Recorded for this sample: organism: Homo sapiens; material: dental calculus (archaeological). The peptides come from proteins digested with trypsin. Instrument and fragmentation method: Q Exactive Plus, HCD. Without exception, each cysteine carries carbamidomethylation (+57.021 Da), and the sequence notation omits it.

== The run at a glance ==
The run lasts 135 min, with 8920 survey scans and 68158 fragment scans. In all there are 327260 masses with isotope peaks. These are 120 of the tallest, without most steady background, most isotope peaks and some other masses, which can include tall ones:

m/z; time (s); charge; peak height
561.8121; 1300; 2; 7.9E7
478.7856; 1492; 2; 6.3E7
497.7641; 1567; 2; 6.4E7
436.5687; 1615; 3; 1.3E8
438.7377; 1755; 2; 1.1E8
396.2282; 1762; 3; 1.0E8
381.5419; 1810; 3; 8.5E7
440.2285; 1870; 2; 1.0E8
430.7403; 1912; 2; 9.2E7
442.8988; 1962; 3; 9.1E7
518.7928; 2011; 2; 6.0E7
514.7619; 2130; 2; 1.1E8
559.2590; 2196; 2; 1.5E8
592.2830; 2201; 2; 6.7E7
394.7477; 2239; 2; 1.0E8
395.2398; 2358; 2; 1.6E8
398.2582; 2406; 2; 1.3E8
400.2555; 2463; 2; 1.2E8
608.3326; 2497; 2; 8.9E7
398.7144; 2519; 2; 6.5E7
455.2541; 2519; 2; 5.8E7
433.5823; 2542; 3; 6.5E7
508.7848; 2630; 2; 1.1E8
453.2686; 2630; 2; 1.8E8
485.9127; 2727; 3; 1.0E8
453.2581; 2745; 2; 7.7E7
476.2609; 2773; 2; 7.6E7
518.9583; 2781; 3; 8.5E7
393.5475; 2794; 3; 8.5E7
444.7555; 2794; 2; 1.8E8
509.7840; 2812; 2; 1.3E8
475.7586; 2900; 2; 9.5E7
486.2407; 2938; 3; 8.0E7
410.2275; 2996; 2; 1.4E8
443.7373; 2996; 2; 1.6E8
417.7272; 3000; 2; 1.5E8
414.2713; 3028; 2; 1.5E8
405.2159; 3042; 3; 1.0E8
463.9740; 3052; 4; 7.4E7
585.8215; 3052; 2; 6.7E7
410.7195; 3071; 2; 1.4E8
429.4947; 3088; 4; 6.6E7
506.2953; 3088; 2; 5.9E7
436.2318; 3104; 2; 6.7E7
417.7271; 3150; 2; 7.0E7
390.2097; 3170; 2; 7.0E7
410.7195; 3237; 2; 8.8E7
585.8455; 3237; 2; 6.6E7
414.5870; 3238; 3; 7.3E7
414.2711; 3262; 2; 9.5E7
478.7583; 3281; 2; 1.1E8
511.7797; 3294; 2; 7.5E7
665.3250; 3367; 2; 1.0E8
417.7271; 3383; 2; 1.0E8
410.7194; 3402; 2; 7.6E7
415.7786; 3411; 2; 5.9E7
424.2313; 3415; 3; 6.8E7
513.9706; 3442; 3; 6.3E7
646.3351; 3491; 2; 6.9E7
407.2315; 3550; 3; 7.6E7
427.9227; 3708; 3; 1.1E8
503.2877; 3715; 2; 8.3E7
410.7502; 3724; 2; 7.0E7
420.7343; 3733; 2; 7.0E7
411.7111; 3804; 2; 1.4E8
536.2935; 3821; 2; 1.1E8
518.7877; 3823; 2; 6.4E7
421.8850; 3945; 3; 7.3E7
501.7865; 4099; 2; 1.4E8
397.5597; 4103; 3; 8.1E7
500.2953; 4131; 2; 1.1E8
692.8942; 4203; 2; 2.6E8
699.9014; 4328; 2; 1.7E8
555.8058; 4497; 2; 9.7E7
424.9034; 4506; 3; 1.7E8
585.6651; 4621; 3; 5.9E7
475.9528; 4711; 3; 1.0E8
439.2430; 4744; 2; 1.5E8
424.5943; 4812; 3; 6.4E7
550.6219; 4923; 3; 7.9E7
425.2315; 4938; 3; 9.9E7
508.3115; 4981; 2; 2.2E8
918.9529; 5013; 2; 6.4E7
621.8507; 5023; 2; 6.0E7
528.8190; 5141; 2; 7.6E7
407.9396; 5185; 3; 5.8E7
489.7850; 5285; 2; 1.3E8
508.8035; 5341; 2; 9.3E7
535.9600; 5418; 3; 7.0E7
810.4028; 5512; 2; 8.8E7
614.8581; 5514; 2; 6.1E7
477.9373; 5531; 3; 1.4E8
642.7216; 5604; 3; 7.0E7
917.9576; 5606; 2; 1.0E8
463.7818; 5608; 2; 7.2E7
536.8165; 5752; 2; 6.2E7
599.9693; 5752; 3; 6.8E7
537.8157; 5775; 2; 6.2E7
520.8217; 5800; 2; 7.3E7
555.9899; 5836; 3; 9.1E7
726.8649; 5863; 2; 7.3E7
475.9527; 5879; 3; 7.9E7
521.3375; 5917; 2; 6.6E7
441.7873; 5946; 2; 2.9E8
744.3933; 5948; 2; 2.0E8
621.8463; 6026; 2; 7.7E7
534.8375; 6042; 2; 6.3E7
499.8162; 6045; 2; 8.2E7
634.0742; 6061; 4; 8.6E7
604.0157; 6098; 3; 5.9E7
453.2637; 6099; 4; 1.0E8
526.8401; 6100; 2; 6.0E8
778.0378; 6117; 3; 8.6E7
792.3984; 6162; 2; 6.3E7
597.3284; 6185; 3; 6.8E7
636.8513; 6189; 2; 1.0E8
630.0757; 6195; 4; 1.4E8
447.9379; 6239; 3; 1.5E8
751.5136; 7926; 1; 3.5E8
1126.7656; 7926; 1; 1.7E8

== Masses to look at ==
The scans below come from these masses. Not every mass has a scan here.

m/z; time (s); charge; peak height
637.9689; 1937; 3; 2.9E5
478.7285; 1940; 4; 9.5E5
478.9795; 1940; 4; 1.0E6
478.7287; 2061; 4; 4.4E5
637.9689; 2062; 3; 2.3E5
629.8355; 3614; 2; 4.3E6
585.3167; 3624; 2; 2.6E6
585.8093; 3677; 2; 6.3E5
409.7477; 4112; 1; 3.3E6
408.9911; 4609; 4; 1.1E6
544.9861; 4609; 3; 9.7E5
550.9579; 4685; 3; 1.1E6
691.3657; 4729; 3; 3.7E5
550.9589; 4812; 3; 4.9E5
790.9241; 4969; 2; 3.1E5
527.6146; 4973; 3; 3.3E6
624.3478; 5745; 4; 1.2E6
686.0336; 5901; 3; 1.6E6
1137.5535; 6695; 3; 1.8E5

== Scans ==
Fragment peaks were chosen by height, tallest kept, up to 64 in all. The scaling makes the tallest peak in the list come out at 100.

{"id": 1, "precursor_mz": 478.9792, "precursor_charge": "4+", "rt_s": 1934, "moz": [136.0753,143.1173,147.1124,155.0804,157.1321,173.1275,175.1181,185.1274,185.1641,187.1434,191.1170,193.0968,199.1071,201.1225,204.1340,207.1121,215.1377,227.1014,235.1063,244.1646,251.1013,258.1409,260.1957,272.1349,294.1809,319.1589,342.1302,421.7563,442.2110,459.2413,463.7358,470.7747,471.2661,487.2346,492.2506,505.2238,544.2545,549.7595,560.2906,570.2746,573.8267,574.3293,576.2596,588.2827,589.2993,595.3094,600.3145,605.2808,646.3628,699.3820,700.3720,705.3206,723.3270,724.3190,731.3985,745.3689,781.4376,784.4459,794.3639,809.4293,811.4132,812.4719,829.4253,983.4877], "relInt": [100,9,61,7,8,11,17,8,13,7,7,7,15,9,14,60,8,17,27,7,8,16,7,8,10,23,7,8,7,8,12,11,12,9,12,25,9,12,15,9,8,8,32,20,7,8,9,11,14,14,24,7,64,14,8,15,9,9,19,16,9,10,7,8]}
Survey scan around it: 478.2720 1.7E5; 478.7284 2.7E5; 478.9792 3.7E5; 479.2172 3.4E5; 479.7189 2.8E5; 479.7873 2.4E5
Peptide matches:
#1 GRSWTPEN[Deamidated]GPEGGRPGEK via the M+1 peak - 90%
Peak annotations:
147.1124 y1
700.3720 y7
588.2827 b5
258.1409 y2-H2O
560.2906 a5
492.2506 y10++
549.7595 y11++
463.7358 y9++
605.2808 y12-H2O++
570.2746 b5-H2O
487.2346 b4
811.4132 y8-H2O
983.4877 y10
459.2413 a4
829.4253 y8
442.2110 y13+++
342.1302 internal PEN[Deamidated]

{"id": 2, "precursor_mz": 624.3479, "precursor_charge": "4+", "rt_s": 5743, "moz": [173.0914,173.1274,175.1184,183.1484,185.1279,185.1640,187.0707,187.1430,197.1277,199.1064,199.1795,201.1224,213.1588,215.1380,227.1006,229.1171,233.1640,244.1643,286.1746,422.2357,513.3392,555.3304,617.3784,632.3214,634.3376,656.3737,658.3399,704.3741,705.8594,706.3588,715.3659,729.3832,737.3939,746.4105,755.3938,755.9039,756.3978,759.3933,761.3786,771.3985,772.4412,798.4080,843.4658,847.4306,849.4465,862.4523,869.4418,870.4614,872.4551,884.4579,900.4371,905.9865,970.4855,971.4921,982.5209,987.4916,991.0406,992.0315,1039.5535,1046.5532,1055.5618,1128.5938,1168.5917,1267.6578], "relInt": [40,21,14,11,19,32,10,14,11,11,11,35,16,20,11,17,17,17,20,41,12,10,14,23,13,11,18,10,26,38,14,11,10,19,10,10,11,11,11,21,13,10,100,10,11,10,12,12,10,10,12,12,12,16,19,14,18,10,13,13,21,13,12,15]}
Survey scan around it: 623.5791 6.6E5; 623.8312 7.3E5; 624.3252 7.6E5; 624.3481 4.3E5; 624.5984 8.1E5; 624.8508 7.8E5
Peptide matches:
#1 TAIVEGLAQRIVN[Deamidated]GEVPESLRNK - 75%
#2 TAIVEGLAQ[Deamidated]RIVNGEVPESLRNK - 15%
These differ only in where the modification sits.
Peak annotations (first sequence):
843.4658 y7
422.2357 y7++
173.0914 b2
1055.5618 y19++
286.1746 b3
746.4105 y6
982.5209 y18-NH3++
991.0406 y18++
1046.5532 y19-H2O++
1039.5535 b20++
1128.5938 y10
905.9865 y16++
870.4614 y15++
729.3832 y6-NH3

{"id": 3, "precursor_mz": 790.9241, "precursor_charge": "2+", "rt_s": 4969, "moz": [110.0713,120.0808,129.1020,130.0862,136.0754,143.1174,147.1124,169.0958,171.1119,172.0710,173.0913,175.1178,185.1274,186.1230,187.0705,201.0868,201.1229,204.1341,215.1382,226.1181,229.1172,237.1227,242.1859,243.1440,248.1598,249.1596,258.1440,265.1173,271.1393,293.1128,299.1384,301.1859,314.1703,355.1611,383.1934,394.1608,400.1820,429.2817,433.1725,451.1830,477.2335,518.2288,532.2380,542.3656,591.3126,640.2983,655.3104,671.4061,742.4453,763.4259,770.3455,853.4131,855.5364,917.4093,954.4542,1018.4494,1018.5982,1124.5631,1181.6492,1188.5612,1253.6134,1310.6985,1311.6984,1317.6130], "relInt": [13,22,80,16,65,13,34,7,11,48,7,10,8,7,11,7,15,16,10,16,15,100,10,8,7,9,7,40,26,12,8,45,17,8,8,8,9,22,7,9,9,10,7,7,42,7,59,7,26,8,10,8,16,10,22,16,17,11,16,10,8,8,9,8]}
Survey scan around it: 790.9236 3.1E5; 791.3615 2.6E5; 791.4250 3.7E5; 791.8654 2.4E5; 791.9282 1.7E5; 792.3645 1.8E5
Peptide matches:
#1 GNVEYYIAEIKPGK - 90%
Peak annotations:
129.1020 y1-H2O
136.0754 imm Y
172.0710 b2
301.1859 y3
147.1124 y1
742.4453 y7
271.1393 b3
429.2817 y4
314.1703 internal IAE
1018.5982 y9
204.1341 y2
130.0862 y1-NH3
1181.6492 y10
855.5364 y8
477.2335 internal YIAE
1311.6984 y11 13C
400.1820 b4
243.1440 a3
1310.6985 y11
542.3656 y5
186.1230 y2-H2O
671.4061 y6

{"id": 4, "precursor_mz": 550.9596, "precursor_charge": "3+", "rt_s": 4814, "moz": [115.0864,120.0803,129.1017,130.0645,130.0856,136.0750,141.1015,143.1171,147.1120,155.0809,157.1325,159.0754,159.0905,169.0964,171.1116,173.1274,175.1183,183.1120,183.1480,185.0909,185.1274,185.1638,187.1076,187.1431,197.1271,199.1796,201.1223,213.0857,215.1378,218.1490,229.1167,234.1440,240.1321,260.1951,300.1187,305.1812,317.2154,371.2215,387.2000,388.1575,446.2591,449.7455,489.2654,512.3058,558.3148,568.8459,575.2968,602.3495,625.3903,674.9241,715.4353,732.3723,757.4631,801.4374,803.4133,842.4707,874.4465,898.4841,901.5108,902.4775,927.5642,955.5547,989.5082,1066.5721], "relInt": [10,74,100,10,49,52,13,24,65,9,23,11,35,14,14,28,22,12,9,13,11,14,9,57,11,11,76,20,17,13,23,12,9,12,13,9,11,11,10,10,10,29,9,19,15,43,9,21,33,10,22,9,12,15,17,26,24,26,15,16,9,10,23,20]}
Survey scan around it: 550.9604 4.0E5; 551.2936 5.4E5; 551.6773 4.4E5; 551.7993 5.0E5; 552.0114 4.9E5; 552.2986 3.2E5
Peptide matches:
#1 TLPN[Deamidated]SAPAPGSVFHVR - 60%
#2 TLPNSAPAPGSVFHVR via the M+1 peak - 5%
#3 other - 35%
A deamidated peptide is hard to tell from a heavier isotope of the unmodified one.
Peak annotations (first sequence):
120.0803 imm F
187.1431 a2
449.7455 y8++
898.4841 y8
175.1183 y1
1066.5721 y10
215.1378 b2
558.3148 y4
801.4374 y7
300.1187 internal PN[Deamidated]S
197.1271 b2-H2O
240.1321 internal APA

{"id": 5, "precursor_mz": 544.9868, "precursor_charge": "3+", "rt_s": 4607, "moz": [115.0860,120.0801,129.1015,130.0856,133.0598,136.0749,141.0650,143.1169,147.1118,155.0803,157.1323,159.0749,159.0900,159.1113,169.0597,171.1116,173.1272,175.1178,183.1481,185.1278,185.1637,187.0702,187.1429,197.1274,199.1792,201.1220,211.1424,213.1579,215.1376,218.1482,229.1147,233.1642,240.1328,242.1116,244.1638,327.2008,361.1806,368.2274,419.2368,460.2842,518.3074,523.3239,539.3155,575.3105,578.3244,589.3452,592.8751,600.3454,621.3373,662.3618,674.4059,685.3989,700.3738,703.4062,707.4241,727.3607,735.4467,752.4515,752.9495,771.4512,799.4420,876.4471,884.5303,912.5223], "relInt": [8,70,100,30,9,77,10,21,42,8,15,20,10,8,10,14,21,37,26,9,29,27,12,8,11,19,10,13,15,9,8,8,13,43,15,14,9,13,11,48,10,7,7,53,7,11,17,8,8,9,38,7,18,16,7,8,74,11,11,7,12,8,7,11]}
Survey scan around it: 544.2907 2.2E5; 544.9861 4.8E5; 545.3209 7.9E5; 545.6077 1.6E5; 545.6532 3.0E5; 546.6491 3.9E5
Peptide matches:
#1 EGVYLRVLKN[Deamidated]TLAR - 99%
Peak annotations:
136.0749 imm Y
575.3105 y5
460.2842 y4
674.4059 y11++
175.1178 y1
187.0702 b2
159.0749 a2
700.3738 b6-H2O
592.8751 y10++
703.4062 y6
799.4420 b7-H2O
752.9495 y13++ 13C
752.4515 y13++
912.5223 b8-H2O
169.0597 b2-H2O
578.3244 b10-H2O++
685.3989 y6-H2O

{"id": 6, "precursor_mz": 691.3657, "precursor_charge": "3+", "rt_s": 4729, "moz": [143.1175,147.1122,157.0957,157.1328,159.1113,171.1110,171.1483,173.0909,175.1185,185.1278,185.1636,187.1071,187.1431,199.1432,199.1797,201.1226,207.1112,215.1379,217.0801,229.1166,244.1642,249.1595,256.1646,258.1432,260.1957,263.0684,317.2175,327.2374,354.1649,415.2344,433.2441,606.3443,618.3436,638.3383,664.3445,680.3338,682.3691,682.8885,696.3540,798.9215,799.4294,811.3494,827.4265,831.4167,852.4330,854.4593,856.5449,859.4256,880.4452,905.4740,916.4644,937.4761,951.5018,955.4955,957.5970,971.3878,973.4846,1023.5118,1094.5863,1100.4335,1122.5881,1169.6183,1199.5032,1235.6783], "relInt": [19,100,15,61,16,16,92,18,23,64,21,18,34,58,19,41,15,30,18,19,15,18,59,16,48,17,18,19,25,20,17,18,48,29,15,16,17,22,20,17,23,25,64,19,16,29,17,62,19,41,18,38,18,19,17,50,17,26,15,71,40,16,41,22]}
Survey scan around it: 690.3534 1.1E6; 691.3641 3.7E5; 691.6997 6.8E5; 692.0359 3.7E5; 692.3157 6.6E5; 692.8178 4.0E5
Peptide matches:
#1 VVGVGGGGVN[Deamidated]AVNRM[Oxidation]IEEGLK - 70%
#2 VVGVGGGGVNAVN[Deamidated]RM[Oxidation]IEEGLK - 5%
#3 other - 25%
These differ only in where the modification sits.
Peak annotations (first sequence):
147.1122 y1
171.1483 a2
827.4265 y17-CH4SO++
859.4256 y17++
256.1646 b3
199.1432 b2
260.1957 y2
905.4740 y19-CH4SO++
937.4761 y19++
638.3383 y11++
317.2175 y3
159.1113 y3++

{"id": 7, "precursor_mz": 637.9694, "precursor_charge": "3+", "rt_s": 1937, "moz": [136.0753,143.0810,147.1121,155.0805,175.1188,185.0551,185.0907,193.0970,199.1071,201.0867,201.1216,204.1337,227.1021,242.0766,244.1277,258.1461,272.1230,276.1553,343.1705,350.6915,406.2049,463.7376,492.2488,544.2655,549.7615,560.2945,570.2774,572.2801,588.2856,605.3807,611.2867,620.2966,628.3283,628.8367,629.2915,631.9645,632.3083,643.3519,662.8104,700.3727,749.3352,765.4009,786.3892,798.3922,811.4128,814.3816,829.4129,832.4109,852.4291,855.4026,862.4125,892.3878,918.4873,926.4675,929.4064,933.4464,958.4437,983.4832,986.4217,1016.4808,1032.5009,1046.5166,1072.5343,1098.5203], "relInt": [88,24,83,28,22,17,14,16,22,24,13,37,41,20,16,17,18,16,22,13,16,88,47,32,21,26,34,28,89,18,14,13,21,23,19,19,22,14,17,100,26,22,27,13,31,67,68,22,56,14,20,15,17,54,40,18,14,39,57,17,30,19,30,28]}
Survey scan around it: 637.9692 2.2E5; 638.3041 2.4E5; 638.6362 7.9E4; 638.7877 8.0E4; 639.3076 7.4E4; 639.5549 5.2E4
Peptide matches:
#1 GRSWTPEN[Deamidated]GPEGGRPGEK - 99%
Peak annotations:
700.3727 y7
588.2856 b5
463.7376 y9++
147.1121 y1
829.4129 y8
814.3816 b7
986.4217 b9
926.4675 y9
492.2488 y10++
227.1021 internal PE
929.4064 b8
983.4832 y10
570.2774 b5-H2O
811.4128 y8-H2O
1098.5203 y11
155.0805 internal GP
786.3892 a7
560.2945 a5
199.1071 internal TP
343.1705 b6++
549.7615 y11++
631.9645 precursor-H2O+++
662.8104 y13++
258.1461 y2-H2O
244.1277 b4++
406.2049 y8-H2O++
276.1553 y2
643.3519 y6
350.6915 y7++

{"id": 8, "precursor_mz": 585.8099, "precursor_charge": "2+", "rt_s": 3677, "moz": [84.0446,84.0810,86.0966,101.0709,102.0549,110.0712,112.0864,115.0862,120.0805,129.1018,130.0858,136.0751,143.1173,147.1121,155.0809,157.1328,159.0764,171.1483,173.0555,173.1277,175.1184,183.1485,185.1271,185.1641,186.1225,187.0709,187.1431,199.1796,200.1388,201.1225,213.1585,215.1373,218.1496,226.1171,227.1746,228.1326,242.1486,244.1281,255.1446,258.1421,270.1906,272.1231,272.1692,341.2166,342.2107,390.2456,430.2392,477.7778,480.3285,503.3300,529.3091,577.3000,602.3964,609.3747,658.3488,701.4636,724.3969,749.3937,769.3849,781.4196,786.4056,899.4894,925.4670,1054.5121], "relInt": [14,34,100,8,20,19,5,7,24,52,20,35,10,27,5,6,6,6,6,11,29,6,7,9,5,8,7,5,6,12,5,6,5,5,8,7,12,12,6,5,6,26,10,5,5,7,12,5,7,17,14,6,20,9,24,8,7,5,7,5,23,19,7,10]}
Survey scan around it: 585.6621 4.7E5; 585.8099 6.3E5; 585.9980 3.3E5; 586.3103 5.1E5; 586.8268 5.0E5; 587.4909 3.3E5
Peptide matches:
#1 DGVLQQ[Deamidated]VGTPR - 99%
Peak annotations:
86.0966 imm L/I
175.1184 y1
272.1231 b3
658.3488 y6
786.4056 y7
899.4894 y8
84.0446 imm Q-NH3
529.3091 y5
244.1281 a3
430.2392 y4
272.1692 y2
101.0709 imm Q
769.3849 y7-NH3
577.3000 precursor-NH3++
173.0555 b2
255.1446 y2-NH3
112.0864 imm R-NH3
341.2166 internal VLQ
258.1421 internal VGT

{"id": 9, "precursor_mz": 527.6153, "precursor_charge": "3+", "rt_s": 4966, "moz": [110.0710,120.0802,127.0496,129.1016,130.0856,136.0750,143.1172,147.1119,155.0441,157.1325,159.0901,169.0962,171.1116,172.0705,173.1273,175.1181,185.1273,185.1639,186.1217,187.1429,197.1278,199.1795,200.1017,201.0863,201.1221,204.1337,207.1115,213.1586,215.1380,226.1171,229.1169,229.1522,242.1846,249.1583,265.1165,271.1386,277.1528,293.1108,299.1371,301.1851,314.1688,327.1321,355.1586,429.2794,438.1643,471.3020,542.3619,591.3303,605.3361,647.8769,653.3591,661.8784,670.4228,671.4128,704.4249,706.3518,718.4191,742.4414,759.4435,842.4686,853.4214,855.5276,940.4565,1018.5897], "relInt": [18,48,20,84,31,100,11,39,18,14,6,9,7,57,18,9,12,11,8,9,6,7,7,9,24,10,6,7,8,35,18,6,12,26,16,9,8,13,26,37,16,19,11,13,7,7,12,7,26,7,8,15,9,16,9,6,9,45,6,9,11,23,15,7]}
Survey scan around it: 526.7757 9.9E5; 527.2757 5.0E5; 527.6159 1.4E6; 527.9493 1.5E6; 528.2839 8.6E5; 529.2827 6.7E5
The same neutral mass as scan 3, in a different charge state and at about the same time. The peaks in common include that scan's y1, y2, y3, y4, y5, y7, y8 and y9.
Peptide matches:
#1 GNVEYYIAEIKPGK - 99%
Peak annotations:
136.0750 imm Y
129.1016 y1-H2O
172.0705 b2
742.4414 y7
147.1119 y1
301.1851 y3
130.0856 y1-NH3
855.5276 y8
155.0441 b2-NH3
314.1688 internal IAE
429.2794 y4
542.3619 y5
204.1337 y2
271.1386 b3
186.1217 y2-H2O
1018.5897 y9
591.3303 y10++

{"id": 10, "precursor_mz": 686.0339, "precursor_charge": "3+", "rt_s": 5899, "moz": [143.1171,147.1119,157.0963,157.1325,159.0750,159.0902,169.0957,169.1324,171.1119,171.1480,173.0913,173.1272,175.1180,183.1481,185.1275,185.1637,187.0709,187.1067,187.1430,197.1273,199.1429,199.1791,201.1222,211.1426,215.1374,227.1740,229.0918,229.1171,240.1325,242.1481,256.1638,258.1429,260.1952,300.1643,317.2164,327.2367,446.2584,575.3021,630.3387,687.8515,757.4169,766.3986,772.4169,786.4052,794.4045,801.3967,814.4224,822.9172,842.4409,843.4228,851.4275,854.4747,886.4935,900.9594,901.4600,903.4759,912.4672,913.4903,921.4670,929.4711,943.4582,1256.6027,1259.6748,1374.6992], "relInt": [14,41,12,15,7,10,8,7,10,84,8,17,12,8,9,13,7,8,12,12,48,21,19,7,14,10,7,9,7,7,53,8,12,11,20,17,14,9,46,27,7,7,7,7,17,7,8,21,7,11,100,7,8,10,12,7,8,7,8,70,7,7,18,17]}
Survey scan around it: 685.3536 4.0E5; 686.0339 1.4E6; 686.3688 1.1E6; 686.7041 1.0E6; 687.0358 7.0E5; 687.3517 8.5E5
Peptide matches:
#1 VVGVGGGGVN[Deamidated]AVNRMIEEGLK - 98%
Peak annotations:
851.4275 y17++
171.1480 a2
929.4711 y19++
256.1638 b3
199.1429 b2
630.3387 y11++
147.1119 y1
687.8515 y12++
822.9172 y16++
317.2164 y3
1259.6748 y11
1374.6992 y12
794.4045 y15++
143.1171 internal AV-CO
446.2584 y4
157.0963 internal VG
901.4600 y18++ 13C
260.1952 y2
171.1119 internal AV
900.9594 y18++
575.3021 y5
159.0750 internal N[Deamidated]A-CO
187.0709 internal N[Deamidated]A
229.0918 internal GGGG

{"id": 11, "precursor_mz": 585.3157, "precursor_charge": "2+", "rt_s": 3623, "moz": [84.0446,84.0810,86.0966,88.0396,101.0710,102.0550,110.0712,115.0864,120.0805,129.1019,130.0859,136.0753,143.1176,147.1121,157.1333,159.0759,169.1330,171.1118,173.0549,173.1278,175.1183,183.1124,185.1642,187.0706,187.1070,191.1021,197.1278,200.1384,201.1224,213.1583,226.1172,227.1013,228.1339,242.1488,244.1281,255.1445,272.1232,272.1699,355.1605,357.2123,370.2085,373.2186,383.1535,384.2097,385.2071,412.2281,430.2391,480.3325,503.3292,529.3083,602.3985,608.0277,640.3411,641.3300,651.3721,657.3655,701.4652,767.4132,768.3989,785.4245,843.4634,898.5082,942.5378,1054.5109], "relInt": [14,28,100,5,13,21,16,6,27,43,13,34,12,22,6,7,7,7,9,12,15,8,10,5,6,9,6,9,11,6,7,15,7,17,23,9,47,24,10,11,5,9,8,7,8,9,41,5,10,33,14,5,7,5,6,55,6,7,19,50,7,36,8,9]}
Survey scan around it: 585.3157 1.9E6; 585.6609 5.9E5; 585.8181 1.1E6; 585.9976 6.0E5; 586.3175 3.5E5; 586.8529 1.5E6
Relative to scan 8, the neutral mass is about 0.99 Da lighter. Shared peaks include scan 8's b2, b3, y1, y2, y4 and y5. Moved by the same mass: that scan's y6 to 657.3655, y7 to 785.4245, y8 to 898.5082.
Peptide matches:
#1 DGVLQQVGTPR - 99%
Peak annotations:
86.0966 imm L/I
657.3655 y6
785.4245 y7
272.1232 b3
430.2391 y4
898.5082 y8
529.3083 y5
272.1699 y2
244.1281 a3
768.3989 y7-NH3
242.1488 internal LQ
175.1183 y1
84.0446 imm Q-NH3
101.0710 imm Q
357.2123 a4
185.1642 internal VL-CO
255.1445 y2-NH3
200.1384 internal QV-CO
173.0549 b2
373.2186 y3
412.2281 y4-H2O
385.2071 b4
228.1339 internal QV
767.4132 y7-H2O
159.0759 internal GT
384.2097 y7-H2O++
640.3411 y6-NH3
213.1583 internal VL
88.0396 a1
370.2085 internal LQQ
Another precursor seems to contribute: RIPIEDGSGEVVLSRK (3+), giving y1 147.1121, y4 503.3292, y5 602.3985, y6 701.4652, b10 1054.5109

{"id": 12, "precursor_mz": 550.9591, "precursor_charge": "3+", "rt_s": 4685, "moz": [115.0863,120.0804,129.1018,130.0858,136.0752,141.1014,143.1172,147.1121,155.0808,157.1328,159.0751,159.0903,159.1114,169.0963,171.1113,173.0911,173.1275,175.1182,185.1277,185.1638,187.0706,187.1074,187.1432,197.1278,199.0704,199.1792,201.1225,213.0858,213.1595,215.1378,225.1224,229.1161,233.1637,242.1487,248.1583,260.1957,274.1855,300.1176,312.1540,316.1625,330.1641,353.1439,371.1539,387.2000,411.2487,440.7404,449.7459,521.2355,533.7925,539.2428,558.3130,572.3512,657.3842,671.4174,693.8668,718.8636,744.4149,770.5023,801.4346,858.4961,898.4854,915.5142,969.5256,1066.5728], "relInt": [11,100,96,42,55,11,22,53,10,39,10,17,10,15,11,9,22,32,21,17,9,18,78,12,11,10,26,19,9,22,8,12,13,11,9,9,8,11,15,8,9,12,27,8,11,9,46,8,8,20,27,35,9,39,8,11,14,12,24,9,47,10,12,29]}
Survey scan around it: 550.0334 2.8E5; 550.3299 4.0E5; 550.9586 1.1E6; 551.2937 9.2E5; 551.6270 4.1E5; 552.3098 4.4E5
Peptide matches:
#1 TLPN[Deamidated]SAPAPGSVFHVR - 90%
Peak annotations:
120.0804 imm F
187.1432 a2
898.4854 y8
449.7459 y8++
175.1182 y1
1066.5728 y10
558.3130 y4
371.1539 internal PN[Deamidated]SA
801.4346 y7
215.1378 b2
539.2428 internal PN[Deamidated]SAPA
744.4149 y6
197.1278 b2-H2O
969.5256 y9
411.2487 y3
718.8636 y14++
300.1176 internal PN[Deamidated]S
657.3842 y5
440.7404 y8-H2O++
274.1855 y2
533.7925 y10++

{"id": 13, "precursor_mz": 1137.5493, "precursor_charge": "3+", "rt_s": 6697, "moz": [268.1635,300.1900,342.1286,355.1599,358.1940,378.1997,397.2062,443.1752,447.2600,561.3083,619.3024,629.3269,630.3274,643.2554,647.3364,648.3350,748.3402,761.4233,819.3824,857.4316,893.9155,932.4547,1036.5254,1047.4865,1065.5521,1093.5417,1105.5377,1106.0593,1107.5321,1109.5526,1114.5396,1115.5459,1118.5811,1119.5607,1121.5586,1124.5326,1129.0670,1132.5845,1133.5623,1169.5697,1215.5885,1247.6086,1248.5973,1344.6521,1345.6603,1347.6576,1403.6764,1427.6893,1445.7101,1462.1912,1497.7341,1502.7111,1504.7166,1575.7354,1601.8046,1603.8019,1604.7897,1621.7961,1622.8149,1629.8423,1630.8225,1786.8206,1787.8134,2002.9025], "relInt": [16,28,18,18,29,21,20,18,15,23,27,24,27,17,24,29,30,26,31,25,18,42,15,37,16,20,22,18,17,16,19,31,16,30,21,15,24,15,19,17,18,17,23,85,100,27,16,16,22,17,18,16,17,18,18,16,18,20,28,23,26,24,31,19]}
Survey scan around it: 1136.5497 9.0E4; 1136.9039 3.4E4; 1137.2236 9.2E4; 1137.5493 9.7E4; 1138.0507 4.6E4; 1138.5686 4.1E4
Peptide matches:
#1 EAITATQAAIWHLTN[Deamidated]PDETPSLDLAEGDQATK via the M+2 peak - 90%
Peak annotations:
1345.6603 y13 13C
1344.6521 y13
932.4547 y9
1047.4865 y10
1787.8134 y17 13C
819.3824 y8
748.3402 y7
1622.8149 b15
1347.6576 y25++
619.3024 y6
857.4316 b9
1786.8206 y17
647.3364 b12++
1445.7101 y14
397.2062 b4-H2O
2002.9025 y19
893.9155 y17++
342.1286 internal PDE
443.1752 internal PDET
1604.7897 y30++
1497.7341 y28++
1462.1912 y27++
1247.6086 y12
1427.6893 y14-H2O
447.2600 y4

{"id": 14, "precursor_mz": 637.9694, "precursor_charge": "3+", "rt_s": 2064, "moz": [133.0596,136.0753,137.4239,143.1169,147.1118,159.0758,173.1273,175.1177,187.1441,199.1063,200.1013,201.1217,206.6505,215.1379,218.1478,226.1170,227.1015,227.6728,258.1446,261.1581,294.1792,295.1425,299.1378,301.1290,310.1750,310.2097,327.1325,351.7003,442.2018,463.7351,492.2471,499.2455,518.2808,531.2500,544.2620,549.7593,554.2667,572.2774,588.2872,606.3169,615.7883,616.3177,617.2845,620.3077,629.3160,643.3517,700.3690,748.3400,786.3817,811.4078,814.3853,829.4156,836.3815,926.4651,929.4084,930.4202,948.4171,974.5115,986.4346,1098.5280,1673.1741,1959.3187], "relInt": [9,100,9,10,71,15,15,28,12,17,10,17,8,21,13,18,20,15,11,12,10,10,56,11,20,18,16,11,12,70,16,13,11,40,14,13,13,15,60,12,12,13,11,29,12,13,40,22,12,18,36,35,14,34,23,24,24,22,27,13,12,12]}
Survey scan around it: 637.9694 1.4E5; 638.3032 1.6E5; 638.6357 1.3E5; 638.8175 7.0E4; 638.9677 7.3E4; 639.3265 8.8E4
Same precursor as scan 7, but 2 min later. Recurring here: that scan's y6, y7, y8, y9, y9++, y10++, y11 and y11++.
Peptide matches:
#1 GRSWTPEN[Deamidated]GPEGGRPGEK - 90%
Peak annotations:
147.1118 y1
463.7351 y9++
588.2872 b5
700.3690 y7
814.3853 b7
829.4156 y8
926.4651 y9
986.4346 b9
929.4084 b8
811.4078 y8-H2O
492.2471 y10++
549.7593 y11++
1098.5280 y11
643.3517 y6
786.3817 a7
258.1446 y2-H2O

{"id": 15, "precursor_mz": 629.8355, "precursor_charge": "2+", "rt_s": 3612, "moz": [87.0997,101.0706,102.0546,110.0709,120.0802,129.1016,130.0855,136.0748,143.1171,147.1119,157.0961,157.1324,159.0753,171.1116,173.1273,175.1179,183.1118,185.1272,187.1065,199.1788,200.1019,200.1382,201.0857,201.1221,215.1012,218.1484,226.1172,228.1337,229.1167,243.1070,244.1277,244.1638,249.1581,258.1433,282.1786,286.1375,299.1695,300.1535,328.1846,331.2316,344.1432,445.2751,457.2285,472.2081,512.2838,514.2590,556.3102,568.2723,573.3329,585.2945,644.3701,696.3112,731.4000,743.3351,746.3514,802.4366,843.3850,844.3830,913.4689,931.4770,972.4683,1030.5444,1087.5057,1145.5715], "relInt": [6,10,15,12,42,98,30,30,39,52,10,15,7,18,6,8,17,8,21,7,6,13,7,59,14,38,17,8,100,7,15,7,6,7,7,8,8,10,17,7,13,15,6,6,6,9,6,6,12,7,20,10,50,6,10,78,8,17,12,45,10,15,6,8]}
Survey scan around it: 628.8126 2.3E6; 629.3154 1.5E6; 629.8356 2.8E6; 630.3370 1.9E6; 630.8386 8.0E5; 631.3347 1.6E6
Peptide matches:
#1 LDVEASAQNIAK - 99%
Peak annotations:
229.1167 b2
129.1016 y1-H2O
802.4366 y8
201.1221 a2
147.1119 y1
731.4000 y7
931.4770 y9
218.1484 y2
130.0855 y1-NH3
187.1065 internal DV-CO
644.3701 y6
328.1846 b3
1030.5444 y10
102.0546 imm E
445.2751 y4
157.1324 internal IA-CO
215.1012 internal DV
200.1382 y2-H2O
344.1432 internal DVE
573.3329 y5
913.4689 y9-H2O
300.1535 internal VEA
101.0706 imm Q
1145.5715 y11
185.1272 internal IA
299.1695 internal NIA
228.1337 internal NI
201.0857 internal EA
243.1070 internal QN
331.2316 y3
159.0753 internal AS
200.1019 internal AQ
457.2285 b4
556.3102 y5-NH3

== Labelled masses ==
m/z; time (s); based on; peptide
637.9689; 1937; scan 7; GRSWTPEN[Deamidated]GPEGGRPGEK
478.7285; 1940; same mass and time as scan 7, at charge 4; GRSWTPEN[Deamidated]GPEGGRPGEK
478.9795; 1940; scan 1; GRSWTPEN[Deamidated]GPEGGRPGEK via the M+1 peak
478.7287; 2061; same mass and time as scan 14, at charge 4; GRSWTPEN[Deamidated]GPEGGRPGEK
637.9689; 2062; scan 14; GRSWTPEN[Deamidated]GPEGGRPGEK
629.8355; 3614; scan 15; LDVEASAQNIAK
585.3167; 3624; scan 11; DGVLQQVGTPR
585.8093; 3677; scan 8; DGVLQQ[Deamidated]VGTPR
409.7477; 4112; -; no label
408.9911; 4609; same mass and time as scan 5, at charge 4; EGVYLRVLKN[Deamidated]TLAR
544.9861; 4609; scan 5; EGVYLRVLKN[Deamidated]TLAR
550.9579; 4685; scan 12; TLPN[Deamidated]SAPAPGSVFHVR
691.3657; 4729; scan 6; VVGVGGGGVN[Deamidated]AVNRM[Oxidation]IEEGLK (uncertain)
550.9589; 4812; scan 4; TLPN[Deamidated]SAPAPGSVFHVR (uncertain)
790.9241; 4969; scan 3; GNVEYYIAEIKPGK
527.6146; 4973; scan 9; GNVEYYIAEIKPGK
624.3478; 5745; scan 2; TAIVEGLAQRIVN[Deamidated]GEVPESLRNK (site uncertain)
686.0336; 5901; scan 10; VVGVGGGGVN[Deamidated]AVNRMIEEGLK
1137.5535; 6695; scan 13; EAITATQAAIWHLTN[Deamidated]PDETPSLDLAEGDQATK via the M+2 peak